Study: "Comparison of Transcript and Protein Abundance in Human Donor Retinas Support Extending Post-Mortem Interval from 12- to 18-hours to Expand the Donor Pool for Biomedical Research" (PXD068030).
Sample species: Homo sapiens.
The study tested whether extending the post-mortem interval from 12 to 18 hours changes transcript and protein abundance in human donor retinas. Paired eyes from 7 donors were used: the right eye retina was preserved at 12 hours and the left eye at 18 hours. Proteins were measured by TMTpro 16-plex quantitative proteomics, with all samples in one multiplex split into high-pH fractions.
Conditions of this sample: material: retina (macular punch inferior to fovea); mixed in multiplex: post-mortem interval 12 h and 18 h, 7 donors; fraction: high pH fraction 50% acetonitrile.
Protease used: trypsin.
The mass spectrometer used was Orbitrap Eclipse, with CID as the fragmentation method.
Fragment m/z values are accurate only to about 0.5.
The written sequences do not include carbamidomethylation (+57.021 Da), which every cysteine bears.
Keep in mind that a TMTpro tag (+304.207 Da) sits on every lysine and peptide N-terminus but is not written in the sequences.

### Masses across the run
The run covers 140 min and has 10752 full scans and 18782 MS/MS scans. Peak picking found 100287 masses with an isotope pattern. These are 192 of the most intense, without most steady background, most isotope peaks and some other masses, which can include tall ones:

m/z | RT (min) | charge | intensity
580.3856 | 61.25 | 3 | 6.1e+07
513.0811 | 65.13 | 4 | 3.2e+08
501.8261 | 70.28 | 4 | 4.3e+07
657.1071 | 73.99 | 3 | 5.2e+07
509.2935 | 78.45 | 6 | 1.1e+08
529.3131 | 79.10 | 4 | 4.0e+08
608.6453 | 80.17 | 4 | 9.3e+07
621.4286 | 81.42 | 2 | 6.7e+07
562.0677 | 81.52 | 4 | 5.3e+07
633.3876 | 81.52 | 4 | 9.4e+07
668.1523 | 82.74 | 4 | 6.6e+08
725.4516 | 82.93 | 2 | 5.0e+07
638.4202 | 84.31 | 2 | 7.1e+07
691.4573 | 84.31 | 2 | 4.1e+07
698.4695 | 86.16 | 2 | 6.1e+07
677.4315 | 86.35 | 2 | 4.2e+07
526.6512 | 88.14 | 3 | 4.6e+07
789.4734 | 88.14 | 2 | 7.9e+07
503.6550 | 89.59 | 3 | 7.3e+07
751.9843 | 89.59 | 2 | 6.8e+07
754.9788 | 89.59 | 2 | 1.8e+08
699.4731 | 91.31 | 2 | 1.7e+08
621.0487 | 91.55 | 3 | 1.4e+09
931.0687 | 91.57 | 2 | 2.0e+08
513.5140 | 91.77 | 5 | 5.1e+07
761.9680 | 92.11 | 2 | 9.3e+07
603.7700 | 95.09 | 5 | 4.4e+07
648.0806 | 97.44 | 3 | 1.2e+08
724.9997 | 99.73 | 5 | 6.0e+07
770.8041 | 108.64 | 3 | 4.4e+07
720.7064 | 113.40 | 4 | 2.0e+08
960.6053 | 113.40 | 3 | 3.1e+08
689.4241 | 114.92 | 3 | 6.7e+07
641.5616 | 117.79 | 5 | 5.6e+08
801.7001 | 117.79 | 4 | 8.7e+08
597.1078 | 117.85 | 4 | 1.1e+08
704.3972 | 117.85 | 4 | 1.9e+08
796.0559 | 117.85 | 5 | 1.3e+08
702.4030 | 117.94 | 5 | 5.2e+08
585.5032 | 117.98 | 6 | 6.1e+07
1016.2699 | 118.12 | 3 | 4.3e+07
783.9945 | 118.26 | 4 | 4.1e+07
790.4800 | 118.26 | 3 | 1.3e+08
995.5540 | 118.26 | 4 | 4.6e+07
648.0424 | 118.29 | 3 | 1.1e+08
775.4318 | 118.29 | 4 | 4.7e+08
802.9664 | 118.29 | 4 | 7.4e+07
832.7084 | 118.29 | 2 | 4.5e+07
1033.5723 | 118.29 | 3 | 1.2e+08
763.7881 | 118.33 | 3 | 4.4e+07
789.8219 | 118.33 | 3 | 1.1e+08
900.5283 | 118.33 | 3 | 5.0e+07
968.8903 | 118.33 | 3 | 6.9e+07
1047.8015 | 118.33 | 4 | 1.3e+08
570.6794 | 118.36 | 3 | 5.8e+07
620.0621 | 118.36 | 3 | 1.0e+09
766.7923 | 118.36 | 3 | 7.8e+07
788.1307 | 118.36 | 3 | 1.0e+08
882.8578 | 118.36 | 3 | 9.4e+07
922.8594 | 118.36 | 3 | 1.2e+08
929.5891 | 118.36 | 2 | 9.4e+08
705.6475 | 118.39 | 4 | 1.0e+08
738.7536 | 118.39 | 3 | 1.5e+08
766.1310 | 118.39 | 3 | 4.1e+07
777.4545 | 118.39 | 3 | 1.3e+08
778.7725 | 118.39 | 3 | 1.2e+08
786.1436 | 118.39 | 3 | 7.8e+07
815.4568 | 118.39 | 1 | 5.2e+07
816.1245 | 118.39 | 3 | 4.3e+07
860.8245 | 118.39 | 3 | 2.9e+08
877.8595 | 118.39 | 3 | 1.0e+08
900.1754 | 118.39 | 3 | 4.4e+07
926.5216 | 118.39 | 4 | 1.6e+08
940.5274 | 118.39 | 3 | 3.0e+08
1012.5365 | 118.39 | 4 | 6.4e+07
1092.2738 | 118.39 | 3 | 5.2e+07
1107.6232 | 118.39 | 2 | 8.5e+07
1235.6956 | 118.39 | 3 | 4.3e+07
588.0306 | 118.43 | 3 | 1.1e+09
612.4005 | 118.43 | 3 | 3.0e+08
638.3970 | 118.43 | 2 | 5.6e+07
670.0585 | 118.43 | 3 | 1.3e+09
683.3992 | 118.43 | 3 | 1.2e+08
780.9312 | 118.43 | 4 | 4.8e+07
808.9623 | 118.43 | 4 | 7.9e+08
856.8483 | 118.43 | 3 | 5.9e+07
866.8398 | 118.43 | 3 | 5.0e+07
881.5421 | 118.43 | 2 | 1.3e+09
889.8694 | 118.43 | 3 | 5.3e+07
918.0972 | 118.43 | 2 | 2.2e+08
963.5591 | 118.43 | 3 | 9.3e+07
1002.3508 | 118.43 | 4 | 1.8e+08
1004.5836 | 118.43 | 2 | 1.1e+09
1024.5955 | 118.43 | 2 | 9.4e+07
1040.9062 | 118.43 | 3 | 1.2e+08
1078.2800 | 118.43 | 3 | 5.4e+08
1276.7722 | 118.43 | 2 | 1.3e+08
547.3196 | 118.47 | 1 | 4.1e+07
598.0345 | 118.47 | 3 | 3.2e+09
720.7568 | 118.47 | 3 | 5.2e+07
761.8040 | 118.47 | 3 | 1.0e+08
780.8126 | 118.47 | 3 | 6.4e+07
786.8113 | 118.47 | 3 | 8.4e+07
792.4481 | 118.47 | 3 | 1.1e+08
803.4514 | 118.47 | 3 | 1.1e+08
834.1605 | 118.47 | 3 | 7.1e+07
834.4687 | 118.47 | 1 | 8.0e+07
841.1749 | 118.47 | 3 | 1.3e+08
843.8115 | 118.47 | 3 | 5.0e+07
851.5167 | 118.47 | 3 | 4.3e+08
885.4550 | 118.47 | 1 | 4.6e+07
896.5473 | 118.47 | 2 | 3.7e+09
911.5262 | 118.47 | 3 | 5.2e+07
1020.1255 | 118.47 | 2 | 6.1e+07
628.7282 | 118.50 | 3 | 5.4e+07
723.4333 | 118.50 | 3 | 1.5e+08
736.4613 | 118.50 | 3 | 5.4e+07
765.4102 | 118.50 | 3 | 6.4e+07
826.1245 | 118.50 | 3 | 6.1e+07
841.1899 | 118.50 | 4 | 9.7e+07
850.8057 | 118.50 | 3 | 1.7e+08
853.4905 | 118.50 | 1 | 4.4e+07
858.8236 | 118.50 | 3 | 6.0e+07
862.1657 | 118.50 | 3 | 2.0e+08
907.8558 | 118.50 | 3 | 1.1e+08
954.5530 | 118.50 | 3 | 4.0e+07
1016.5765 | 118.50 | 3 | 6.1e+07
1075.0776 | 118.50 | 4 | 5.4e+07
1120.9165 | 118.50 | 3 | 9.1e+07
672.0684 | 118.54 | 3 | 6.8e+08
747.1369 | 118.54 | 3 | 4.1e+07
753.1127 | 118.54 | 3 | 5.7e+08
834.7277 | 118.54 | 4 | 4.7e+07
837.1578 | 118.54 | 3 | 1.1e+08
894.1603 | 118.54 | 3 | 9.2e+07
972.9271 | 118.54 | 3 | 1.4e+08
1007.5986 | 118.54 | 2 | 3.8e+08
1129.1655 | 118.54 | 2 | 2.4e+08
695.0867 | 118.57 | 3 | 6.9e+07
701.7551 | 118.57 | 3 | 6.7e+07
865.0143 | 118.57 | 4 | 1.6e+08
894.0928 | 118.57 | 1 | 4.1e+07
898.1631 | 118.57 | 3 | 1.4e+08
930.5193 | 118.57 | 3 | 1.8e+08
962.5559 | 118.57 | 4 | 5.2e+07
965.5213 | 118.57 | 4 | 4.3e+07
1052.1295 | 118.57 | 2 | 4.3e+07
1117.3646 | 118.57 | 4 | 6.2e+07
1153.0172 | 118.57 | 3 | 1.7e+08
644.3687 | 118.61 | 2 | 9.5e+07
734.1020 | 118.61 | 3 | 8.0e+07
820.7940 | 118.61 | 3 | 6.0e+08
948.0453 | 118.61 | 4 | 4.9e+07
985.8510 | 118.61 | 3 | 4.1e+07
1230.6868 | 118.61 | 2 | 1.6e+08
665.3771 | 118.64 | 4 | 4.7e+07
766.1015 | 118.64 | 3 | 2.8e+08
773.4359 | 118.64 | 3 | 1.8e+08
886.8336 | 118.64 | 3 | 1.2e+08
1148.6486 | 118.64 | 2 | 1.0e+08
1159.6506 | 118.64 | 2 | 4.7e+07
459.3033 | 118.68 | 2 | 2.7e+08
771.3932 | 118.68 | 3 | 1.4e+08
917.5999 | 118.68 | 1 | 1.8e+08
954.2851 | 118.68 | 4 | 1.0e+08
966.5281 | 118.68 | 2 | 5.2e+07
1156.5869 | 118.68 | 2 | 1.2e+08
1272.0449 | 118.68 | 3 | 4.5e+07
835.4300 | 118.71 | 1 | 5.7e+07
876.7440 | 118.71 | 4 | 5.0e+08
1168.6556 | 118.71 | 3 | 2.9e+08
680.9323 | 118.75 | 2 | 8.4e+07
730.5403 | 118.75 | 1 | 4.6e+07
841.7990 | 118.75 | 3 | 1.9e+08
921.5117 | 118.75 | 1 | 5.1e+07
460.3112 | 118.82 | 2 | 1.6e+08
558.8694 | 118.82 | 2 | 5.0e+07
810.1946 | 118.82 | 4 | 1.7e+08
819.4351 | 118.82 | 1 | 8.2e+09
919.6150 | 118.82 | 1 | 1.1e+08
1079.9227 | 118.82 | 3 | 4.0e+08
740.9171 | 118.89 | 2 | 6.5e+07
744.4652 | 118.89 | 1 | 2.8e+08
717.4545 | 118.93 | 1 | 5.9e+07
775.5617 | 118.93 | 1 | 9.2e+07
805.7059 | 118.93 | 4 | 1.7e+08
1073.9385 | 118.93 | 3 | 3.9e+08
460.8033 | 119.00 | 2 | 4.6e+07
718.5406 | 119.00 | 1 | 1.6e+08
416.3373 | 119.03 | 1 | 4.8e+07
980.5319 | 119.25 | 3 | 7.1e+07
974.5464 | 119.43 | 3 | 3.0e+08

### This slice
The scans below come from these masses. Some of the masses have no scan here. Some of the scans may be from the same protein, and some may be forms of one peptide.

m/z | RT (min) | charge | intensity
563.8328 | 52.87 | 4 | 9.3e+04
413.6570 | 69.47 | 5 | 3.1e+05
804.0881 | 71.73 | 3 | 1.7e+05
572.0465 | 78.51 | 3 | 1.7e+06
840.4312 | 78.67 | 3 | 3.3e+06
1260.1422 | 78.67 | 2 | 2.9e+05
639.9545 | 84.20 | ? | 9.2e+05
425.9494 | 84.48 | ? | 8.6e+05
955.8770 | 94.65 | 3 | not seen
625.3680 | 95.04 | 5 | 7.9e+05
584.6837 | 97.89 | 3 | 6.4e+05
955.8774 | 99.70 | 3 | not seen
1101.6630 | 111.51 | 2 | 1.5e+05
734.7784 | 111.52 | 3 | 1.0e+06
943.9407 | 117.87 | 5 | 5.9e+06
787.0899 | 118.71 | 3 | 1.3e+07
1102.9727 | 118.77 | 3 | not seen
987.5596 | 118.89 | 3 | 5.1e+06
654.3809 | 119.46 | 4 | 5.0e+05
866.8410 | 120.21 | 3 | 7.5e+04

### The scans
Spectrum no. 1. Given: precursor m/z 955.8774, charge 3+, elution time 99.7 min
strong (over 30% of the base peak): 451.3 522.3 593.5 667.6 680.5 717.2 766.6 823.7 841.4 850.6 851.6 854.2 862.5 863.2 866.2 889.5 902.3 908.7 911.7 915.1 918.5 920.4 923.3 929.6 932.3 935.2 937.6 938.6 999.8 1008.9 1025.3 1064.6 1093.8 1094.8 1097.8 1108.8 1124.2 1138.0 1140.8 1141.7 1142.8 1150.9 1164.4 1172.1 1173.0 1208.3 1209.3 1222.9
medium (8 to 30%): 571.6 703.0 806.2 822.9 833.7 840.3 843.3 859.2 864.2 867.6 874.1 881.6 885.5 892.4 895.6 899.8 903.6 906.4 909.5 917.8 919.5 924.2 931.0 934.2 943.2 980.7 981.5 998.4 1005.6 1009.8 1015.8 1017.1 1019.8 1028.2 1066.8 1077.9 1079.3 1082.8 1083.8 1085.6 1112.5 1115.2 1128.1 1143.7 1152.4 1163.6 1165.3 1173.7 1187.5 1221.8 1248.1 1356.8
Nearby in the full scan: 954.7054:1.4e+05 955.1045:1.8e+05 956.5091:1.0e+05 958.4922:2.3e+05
Matched peaks: 451.3 = y1; 522.3 = y2; 593.5 = y3; 680.5 = y4; 850.6 = y6; 937.6 = y7; 1221.8 = y11; 874.1 = y16^2+; 841.4 = b6; 766.6 = b12^2+; 822.9 = b13^2+; 851.6 = b14^2+; 908.7 = b16^2+; 1008.9 = b18^2+; 1093.8 = b20^2+; 1173.0 = b22^2+; 1208.3 = b23^2+; 1028.2 = b19-H2O^2+; 667.6 = b10^2+ or y12^2+
Proposed sequence: ASIAGHMFDVVVIGGGISGLSAAK (99%)

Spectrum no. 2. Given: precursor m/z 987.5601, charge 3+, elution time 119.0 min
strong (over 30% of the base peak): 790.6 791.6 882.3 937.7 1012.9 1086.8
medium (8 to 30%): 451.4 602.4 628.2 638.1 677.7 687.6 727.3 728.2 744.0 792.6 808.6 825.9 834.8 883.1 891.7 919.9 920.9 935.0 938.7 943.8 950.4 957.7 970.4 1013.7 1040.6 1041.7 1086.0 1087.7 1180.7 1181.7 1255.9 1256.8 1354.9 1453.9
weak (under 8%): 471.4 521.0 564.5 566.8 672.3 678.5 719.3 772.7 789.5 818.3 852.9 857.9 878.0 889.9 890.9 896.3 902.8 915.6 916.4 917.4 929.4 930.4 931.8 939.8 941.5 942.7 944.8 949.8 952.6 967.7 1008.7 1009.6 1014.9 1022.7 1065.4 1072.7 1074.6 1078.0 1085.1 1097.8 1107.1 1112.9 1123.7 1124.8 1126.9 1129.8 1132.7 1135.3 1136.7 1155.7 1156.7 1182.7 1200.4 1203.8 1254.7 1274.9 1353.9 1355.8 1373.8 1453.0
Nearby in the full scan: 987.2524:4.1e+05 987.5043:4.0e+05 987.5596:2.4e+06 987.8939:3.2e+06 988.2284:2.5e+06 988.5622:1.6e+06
Matched peaks: 451.4 = y1; 564.5 = y2; 790.6 = y4; 937.7 = y5; 1008.7 = y6; 1123.7 = y7; 1180.7 = y8; 941.5 = b6; 1040.6 = b7; 1155.7 = b8; 1254.7 = b9; 1353.9 = b10; 1453.0 = b11; 834.8 = b13^2+; 919.9 = b15^2+; 1012.9 = b17^2+; 1086.0 = b18^2+; 1255.9 = b21^2+; 1022.7 = b7-H2O; 882.3 = b14-H2O^2+; 727.3 = b11^2+ or b4; 791.6 = y4 isotope; 938.7 = y5 isotope; 1124.8 = y7 isotope; 1156.7 = b8 isotope; 1181.7 = y8 isotope
Proposed sequence: GFFATLVDVVVQSLGDAFPELK (99%)

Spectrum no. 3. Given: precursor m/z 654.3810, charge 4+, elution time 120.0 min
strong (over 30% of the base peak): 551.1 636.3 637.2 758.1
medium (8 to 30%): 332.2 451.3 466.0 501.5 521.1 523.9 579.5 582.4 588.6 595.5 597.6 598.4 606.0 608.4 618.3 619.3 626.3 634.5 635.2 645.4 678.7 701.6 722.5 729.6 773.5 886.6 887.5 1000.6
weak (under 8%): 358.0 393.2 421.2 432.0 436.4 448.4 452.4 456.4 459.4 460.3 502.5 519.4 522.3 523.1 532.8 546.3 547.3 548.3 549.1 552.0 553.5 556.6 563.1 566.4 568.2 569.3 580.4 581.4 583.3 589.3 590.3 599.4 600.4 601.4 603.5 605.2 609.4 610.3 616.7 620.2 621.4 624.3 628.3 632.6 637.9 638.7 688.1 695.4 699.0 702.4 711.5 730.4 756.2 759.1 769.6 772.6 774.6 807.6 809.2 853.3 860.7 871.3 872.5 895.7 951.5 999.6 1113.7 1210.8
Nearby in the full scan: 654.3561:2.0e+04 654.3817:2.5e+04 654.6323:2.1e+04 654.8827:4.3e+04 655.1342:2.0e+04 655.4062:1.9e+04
Matched peaks: 451.3 = y1; 598.4 = y2; 711.5 = y3; 729.6 = y10^2+; 758.1 = y11^2+; 519.4 = b2; 618.3 = b3; 466.0 = b7^2+; 551.1 = b9^2+; 579.5 = b10^2+; 645.4 = b11^2+; 636.3 = b11-H2O^2+; 501.5 = b8^2+ or b2-H2O; 452.4 = y1 isotope; 599.4 = y2 isotope
Proposed sequence: ITVVGVGAVGMACAISILM[Oxidation]K (70%) / ITVVGVGAVGM[Oxidation]ACAISILMK (25%)

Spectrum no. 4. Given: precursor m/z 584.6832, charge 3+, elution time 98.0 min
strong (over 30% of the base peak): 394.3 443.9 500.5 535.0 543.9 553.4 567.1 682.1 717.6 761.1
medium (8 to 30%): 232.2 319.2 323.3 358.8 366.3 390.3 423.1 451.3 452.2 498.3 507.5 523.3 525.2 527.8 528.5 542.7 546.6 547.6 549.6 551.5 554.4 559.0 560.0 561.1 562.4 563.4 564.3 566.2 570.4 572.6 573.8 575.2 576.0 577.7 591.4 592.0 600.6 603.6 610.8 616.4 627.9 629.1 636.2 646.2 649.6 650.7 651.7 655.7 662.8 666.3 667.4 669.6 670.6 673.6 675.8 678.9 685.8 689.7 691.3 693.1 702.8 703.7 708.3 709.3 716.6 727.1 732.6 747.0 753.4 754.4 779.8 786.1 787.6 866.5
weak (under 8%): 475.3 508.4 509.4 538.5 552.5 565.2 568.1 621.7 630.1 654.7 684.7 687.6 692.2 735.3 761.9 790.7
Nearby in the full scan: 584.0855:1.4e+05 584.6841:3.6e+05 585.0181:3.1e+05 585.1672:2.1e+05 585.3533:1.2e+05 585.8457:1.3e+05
Matched peaks: 232.2 = y2; 319.2 = y3; 390.3 = y4; 553.4 = y5; 753.4 = y7; 866.5 = y8; 475.3 = b2; 716.6 = b4; 787.6 = b5; 500.5 = b7^2+; 543.9 = b8^2+; 600.6 = b9^2+; 682.1 = b10^2+; 717.6 = b11^2+; 761.1 = b12^2+; 535.0 = b8-H2O^2+; 554.4 = y5 isotope; 754.4 = y7 isotope
Proposed sequence: VAIQAVLSLYASGR (99%)

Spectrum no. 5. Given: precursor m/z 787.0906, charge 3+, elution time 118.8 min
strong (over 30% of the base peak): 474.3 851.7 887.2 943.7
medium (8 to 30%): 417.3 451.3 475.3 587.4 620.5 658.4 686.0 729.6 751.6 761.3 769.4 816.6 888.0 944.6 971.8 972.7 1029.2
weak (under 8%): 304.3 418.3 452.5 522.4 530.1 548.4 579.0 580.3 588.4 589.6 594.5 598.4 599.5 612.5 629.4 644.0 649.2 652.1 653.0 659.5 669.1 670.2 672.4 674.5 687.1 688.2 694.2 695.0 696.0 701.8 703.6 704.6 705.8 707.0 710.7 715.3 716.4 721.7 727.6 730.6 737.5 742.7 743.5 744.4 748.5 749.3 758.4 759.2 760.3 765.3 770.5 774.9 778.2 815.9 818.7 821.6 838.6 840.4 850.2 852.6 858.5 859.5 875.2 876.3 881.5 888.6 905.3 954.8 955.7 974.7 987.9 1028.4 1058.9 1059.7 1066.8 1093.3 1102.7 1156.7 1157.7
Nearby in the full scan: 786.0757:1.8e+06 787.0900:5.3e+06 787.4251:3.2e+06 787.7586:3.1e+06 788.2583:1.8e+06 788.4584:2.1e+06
Matched peaks: 304.3 = y2; 417.3 = y3; 474.3 = y4; 587.4 = y5; 658.4 = y6; 729.6 = y7; 858.5 = y8; 1102.7 = y10; 672.4 = b3; 1156.7 = b7; 751.6 = b10^2+; 851.7 = b12^2+; 887.2 = b13^2+; 943.7 = b14^2+; 686.0 = b9-H2O^2+; 418.3 = y3 isotope; 475.3 = y4 isotope; 588.4 = y5 isotope; 659.5 = y6 isotope; 730.6 = y7 isotope; 859.5 = y8 isotope; 1157.7 = b7 isotope
Proposed sequence: GYFEELITMLEAALGLER (90%)

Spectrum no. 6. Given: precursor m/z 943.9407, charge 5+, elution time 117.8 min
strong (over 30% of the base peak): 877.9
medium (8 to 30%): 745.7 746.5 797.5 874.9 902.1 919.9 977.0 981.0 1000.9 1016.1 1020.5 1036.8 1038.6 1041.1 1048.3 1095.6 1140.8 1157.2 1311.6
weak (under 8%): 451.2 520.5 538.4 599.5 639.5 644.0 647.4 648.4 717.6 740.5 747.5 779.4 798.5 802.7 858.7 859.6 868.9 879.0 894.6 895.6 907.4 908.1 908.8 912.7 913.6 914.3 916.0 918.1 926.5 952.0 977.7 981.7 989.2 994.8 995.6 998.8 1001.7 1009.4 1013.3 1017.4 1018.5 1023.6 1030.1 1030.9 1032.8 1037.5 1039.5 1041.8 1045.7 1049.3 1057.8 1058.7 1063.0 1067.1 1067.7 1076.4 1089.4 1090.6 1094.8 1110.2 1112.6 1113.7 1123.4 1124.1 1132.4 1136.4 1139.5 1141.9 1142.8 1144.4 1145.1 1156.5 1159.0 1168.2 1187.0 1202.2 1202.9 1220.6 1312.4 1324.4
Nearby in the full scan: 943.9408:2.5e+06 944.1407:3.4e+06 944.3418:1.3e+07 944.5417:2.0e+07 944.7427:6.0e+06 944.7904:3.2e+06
Matched peaks: 538.4 = y2; 639.5 = y3; 740.5 = y4; 797.5 = y5; 912.7 = y6; 1112.6 = y8; 1311.6 = y22^2+; 874.9 = y22^3+; 1038.6 = y27^3+; 647.4 = b3; 746.5 = b4; 1048.3 = b18^2+; 1095.6 = y8-NH3; 1140.8 = b8-H2O; 1000.9 = y26^3+ or b26^3+; 648.4 = b3 isotope; 747.5 = b4 isotope; 798.5 = y5 isotope; 913.6 = y6 isotope; 1113.7 = y8 isotope; 1141.9 = b8-H2O isotope
Proposed sequence: QVDVPTLTGAFGILAAHVPTLQVLRPGLVVVHAEDGTTSK (99%)

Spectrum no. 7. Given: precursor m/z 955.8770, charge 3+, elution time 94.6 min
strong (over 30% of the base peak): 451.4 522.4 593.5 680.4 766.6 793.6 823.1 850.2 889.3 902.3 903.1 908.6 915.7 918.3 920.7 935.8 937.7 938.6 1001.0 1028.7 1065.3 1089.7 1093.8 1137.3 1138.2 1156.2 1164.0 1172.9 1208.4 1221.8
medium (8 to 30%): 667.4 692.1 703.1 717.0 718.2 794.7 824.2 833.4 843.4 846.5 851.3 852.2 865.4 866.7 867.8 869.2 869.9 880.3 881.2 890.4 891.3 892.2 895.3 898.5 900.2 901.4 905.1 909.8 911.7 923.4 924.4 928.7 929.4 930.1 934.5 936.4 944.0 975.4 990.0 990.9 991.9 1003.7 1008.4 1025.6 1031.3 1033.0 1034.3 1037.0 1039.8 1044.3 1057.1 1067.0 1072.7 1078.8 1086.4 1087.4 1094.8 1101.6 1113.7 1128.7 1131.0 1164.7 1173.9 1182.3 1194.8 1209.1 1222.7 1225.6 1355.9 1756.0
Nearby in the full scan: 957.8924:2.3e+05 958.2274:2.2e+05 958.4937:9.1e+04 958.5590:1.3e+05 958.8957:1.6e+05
The same precursor as scan 1, but 5 min earlier. Shared peaks include scan 1's b22^2+, b23^2+, y1, y2, y3, y4, y7 and y11.
Matched peaks: 451.4 = y1; 522.4 = y2; 593.5 = y3; 680.4 = y4; 793.6 = y5; 937.7 = y7; 1164.7 = y10; 1221.8 = y11; 667.4 = b10^2+; 717.0 = b11^2+; 766.6 = b12^2+; 823.1 = b13^2+; 880.3 = b15^2+; 908.6 = b16^2+; 1037.0 = b19^2+; 1093.8 = b20^2+; 1137.3 = b21^2+; 1172.9 = b22^2+; 1208.4 = b23^2+; 938.6 = y7 isotope; 1222.7 = y11 isotope
Proposed sequence: ASIAGHMFDVVVIGGGISGLSAAK (99%)

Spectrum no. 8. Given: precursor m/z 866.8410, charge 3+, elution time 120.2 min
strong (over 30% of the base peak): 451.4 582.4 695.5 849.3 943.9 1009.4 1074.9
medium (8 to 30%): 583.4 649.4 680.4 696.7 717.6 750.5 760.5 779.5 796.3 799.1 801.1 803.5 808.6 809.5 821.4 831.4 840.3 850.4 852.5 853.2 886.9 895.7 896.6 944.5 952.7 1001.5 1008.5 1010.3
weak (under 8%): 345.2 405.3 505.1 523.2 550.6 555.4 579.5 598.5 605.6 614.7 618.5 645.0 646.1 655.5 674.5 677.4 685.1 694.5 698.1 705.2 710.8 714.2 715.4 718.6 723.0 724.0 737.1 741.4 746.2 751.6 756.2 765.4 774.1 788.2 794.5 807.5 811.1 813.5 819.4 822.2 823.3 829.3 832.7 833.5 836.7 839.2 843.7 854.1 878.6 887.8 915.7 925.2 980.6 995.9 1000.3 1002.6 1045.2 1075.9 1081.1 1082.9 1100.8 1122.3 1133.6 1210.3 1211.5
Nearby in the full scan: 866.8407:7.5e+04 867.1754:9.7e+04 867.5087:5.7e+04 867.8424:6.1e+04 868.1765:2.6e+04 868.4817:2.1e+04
Matched peaks: 451.4 = y1; 582.4 = y2; 695.5 = y3; 808.6 = y4; 895.7 = y5; 618.5 = b3; 717.6 = b4; 1100.8 = b9; 680.4 = b12^2+; 760.5 = b13^2+; 796.3 = b14^2+; 852.5 = b15^2+; 952.7 = b17^2+; 1009.4 = b18^2+; 1074.9 = b19^2+; 878.6 = y5-NH3; 943.9 = b17-H2O^2+; 583.4 = y2 isotope; 696.7 = y3 isotope; 718.6 = b4 isotope; 896.6 = y5 isotope
Proposed sequence: ITVVGVGAVGMACAISILMK (99%)

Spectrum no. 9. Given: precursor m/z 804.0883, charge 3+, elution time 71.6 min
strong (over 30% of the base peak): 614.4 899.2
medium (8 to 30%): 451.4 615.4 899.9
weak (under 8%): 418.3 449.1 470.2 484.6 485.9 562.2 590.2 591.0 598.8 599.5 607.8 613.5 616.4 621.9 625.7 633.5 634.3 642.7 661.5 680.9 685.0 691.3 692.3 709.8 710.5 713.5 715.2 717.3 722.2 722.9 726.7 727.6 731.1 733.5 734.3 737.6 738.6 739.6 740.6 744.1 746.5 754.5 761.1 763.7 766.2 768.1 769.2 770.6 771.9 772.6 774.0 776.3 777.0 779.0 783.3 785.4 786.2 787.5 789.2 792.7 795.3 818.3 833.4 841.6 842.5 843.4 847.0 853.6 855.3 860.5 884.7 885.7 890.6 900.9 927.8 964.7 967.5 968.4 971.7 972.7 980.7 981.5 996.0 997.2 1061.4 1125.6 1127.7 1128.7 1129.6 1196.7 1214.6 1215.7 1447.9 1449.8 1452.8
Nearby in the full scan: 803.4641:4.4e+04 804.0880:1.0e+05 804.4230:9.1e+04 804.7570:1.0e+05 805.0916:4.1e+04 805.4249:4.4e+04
Matched peaks: 451.4 = y1; 614.4 = y2; 727.6 = y3; 841.6 = y4; 779.0 = y10^2+; 860.5 = y11^2+; 967.5 = b6; 1127.7 = b7; 1214.6 = b8; 842.5 = b12^2+; 899.2 = b13^2+; 980.7 = b14^2+; 710.5 = y3-NH3; 615.4 = y2 isotope; 968.4 = b6 isotope; 1128.7 = b7 isotope; 1215.7 = b8 isotope
Proposed sequence: ITGDYLCSPEENIYK (99%)

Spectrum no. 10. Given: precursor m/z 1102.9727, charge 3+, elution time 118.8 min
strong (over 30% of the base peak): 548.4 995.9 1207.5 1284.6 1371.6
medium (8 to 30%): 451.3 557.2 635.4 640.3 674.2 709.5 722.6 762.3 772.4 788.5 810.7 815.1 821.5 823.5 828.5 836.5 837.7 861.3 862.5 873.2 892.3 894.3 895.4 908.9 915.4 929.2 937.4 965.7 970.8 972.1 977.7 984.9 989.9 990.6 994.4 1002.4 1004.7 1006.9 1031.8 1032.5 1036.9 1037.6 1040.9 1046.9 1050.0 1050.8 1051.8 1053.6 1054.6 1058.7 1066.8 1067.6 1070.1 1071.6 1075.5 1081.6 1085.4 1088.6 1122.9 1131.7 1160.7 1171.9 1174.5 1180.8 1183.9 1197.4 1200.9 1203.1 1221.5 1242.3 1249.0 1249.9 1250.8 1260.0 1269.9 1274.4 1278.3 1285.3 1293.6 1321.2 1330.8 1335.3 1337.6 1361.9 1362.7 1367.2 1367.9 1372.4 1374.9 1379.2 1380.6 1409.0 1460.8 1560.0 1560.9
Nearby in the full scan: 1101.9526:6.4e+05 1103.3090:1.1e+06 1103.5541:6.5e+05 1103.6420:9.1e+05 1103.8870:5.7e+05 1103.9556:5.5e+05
Matched peaks: 451.3 = y1; 548.4 = y2; 722.6 = y4; 965.7 = y7; 1460.8 = b11; 1560.0 = b12; 1171.9 = b19^2+; 1207.5 = b20^2+; 1380.6 = b24^2+; 1330.8 = b10-NH3; 1284.6 = b22-H2O^2+; 1371.6 = b24-H2O^2+; 635.4 = y3 or b3; 1058.7 = b17^2+ or b7-H2O; 1560.9 = b12 isotope
Proposed sequence: SDQTNILSALLVLLQDSLLATASSPK (90%)

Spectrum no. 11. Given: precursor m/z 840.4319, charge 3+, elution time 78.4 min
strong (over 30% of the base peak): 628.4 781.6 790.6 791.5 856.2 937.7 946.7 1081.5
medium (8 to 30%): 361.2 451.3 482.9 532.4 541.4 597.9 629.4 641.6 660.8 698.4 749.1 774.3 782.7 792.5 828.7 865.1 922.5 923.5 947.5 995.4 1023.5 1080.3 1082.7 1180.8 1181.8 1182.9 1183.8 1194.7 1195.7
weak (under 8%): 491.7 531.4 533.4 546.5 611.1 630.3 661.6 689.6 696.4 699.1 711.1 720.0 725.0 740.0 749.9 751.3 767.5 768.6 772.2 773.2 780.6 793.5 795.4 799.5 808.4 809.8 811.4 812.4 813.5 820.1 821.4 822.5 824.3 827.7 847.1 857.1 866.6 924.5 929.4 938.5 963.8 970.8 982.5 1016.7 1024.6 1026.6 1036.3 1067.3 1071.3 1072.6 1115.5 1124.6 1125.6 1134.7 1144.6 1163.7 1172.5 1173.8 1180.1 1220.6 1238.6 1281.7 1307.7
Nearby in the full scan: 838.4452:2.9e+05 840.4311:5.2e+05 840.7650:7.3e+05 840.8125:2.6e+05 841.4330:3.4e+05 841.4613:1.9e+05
Matched peaks: 361.2 = y3; 531.4 = y5; 628.4 = y6; 791.5 = y7; 922.5 = y8; 1023.5 = y9; 1124.6 = y10; 1238.6 = y12; 720.0 = y14^2+; 820.1 = y16^2+; 696.4 = b3; 767.5 = b4; 982.5 = b6; 1081.5 = b7; 541.4 = b7^2+; 1194.7 = b8; 597.9 = b8^2+; 1281.7 = b9; 641.6 = b9^2+; 698.4 = b11^2+; 749.1 = b12^2+; 799.5 = b13^2+; 865.1 = b14^2+; 946.7 = b15^2+; 995.4 = b16^2+; 1080.3 = b18^2+; 660.8 = b10-H2O^2+; 790.6 = b13-H2O^2+; 856.2 = b14-H2O^2+; 937.7 = b15-H2O^2+; 629.4 = y6 isotope; 792.5 = y7 isotope; 923.5 = y8 isotope; 1024.6 = y9 isotope; 1082.7 = b7 isotope; 1125.6 = y10 isotope; 1195.7 = b8 isotope
Proposed sequence: DLYANTVLSGGTTMYPGIADR (99%)

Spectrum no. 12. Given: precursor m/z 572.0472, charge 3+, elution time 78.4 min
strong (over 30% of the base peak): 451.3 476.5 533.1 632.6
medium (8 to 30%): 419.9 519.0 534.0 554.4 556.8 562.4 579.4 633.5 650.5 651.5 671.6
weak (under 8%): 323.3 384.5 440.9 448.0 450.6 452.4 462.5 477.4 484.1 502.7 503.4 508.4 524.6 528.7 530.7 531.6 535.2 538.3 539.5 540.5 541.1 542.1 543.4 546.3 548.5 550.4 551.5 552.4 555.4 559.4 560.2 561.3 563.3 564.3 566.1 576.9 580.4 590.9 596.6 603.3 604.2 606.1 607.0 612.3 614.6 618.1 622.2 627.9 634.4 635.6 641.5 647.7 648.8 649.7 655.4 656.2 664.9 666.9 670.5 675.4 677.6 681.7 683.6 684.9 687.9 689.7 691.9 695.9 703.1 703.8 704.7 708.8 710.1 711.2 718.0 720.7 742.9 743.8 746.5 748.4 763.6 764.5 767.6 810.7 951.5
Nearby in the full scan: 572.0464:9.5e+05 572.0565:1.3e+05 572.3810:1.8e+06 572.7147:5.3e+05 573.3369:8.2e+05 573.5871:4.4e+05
Matched peaks: 451.3 = y1; 579.4 = y2; 650.5 = y3; 763.6 = y4; 419.9 = b5^2+; 476.5 = b6^2+; 533.1 = b7^2+; 632.6 = b9^2+; 562.4 = y2-NH3; 452.4 = y1 isotope; 651.5 = y3 isotope; 764.5 = y4 isotope
Proposed sequence: LHIVALIAQK (99%)

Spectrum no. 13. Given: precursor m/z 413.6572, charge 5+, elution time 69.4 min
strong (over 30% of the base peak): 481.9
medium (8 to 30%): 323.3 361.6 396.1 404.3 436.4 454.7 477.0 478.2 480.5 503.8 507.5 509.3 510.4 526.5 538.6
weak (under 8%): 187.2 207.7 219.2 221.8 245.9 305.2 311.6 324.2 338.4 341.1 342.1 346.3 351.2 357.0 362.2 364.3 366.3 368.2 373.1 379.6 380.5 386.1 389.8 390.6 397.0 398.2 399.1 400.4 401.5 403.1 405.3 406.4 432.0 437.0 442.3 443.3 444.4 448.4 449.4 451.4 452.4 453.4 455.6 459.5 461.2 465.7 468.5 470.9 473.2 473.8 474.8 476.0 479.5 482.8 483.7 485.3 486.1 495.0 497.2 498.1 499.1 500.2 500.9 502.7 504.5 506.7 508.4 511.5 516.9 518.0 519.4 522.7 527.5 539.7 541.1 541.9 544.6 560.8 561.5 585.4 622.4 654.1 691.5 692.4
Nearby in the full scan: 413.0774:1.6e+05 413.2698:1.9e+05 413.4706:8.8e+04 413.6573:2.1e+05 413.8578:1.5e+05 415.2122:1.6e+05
Matched peaks: no assignments
Proposed sequence: none found

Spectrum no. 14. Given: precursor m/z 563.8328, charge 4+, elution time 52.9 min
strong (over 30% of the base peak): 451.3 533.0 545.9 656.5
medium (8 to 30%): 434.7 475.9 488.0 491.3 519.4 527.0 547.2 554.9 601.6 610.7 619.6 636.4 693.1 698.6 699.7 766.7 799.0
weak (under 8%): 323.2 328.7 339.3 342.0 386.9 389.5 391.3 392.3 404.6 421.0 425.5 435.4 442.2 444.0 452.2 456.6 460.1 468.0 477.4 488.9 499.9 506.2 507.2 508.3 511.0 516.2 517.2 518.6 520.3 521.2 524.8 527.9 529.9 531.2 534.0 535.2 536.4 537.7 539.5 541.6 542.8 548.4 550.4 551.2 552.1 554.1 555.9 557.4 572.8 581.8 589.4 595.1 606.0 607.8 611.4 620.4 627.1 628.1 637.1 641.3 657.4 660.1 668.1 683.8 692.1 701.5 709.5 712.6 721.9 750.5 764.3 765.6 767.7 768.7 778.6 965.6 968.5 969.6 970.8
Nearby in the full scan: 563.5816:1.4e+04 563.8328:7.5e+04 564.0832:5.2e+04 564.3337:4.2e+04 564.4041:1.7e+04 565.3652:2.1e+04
Matched peaks: 451.3 = y1; 636.4 = y6^2+; 693.1 = y7^2+; 799.0 = y9^2+; 533.0 = y9^3+; 519.4 = b2; 656.5 = b3; 434.7 = b5^2+; 601.6 = b11^3+; 491.3 = b6^2+ or a2; 452.2 = y1 isotope; 520.3 = b2 isotope; 657.4 = b3 isotope
Proposed sequence: TLHPDLGTDKDK (99%)

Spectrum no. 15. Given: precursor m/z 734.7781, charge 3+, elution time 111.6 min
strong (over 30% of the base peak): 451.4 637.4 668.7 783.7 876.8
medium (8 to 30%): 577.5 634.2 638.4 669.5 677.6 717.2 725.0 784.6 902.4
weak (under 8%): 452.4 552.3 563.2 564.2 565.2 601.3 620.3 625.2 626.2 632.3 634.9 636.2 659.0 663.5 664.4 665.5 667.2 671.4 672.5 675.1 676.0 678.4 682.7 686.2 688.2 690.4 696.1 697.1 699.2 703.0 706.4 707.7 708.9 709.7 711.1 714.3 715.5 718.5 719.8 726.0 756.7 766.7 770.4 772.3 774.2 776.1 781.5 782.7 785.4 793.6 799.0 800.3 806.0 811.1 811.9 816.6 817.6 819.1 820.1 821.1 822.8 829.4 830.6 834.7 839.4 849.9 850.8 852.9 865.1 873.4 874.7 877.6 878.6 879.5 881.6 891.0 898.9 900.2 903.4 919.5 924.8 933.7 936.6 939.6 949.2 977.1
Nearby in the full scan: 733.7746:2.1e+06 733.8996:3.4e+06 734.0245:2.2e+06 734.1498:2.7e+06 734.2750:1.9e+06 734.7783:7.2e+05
Matched peaks: 451.4 = y1; 637.4 = y2; 936.6 = y5; 664.4 = b3; 933.7 = b6; 577.5 = b8^2+; 634.2 = b9^2+; 677.6 = b10^2+; 783.7 = b12^2+; 876.8 = b13^2+; 668.7 = b10-H2O^2+; 725.0 = b11-H2O^2+; 452.4 = y1 isotope; 638.4 = y2 isotope
Proposed sequence: VLFPATGYLSIVWK (98%)

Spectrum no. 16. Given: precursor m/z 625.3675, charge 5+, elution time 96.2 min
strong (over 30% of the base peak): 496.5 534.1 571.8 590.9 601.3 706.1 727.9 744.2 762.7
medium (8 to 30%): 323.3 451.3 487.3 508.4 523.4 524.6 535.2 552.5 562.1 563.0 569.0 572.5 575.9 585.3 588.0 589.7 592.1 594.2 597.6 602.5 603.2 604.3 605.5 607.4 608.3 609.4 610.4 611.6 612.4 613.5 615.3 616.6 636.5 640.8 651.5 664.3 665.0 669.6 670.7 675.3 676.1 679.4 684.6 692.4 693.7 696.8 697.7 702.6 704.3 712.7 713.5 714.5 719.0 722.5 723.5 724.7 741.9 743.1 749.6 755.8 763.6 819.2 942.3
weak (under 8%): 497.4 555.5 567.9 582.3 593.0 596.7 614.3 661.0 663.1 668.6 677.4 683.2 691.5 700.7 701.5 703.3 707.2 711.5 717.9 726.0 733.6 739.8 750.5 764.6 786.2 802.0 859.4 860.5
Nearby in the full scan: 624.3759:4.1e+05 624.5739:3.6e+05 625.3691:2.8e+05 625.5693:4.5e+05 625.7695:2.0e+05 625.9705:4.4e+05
Matched peaks: 609.4 = y5; 722.5 = y6; 859.4 = y7; 677.4 = y12^2+; 706.1 = y13^2+; 762.7 = y14^2+; 819.2 = y15^2+; 608.3 = b2
Proposed sequence: FRFALPSPQHILGLPVGQHIYLSAR as its M+1 isotope (35%) / GLNIIEQQQKEPCRLPASK as its M+1 isotope (5%) / something unlisted (60%)

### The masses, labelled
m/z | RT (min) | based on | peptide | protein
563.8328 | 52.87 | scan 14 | TLHPDLGTDKDK | LDHA
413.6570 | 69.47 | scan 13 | unknown | -
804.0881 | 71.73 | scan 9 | ITGDYLCSPEENIYK | UNC119
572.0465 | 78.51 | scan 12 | LHIVALIAQK | CKAP5
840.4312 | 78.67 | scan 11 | DLYANTVLSGGTTMYPGIADR | ACTG1 (or a close relative)
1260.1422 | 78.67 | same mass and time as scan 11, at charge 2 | DLYANTVLSGGTTMYPGIADR | ACTG1 (or a close relative)
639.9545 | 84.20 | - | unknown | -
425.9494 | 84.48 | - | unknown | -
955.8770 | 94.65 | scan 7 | ASIAGHMFDVVVIGGGISGLSAAK | MAOA
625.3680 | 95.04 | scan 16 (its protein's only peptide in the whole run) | FRFALPSPQHILGLPVGQHIYLSAR as its M+1 isotope (only a guess) | CYB5R3, if the peptide is right (rests on one peptide)
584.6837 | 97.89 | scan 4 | VAIQAVLSLYASGR | ACTG1 (or a close relative)
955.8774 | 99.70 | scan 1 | ASIAGHMFDVVVIGGGISGLSAAK | MAOA
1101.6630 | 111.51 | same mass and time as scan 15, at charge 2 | VLFPATGYLSIVWK | FASN
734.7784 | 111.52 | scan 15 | VLFPATGYLSIVWK | FASN
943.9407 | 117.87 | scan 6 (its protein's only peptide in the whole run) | QVDVPTLTGAFGILAAHVPTLQVLRPGLVVVHAEDGTTSK | ATP5F1D (rests on one peptide)
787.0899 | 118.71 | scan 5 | GYFEELITMLEAALGLER | CLTC
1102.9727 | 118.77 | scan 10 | SDQTNILSALLVLLQDSLLATASSPK | CKAP5
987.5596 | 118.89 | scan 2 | GFFATLVDVVVQSLGDAFPELK | AARS1
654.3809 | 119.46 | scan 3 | ITVVGVGAVGMACAISILM[Oxidation]K (site uncertain) | LDHA
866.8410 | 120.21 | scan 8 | ITVVGVGAVGMACAISILMK | LDHA

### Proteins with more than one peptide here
- Scans 3, 8 and 14: 2 peptides of L-lactate dehydrogenase A chain (LDHA, P00338). These scans cover residues 23-42 and 213-224 of its 332 residues.
- Scans 4 and 11: 2 peptides of Actin, cytoplasmic 2 (ACTG1, P63261). These scans cover residues 134-147 and 292-312 of its 375 residues. Each could also come from a close relative.
- Scans 10 and 12: 2 peptides of Cytoskeleton-associated protein 5 (CKAP5, Q14008). These scans cover residues 662-671 and 1679-1704 of its 2032 residues.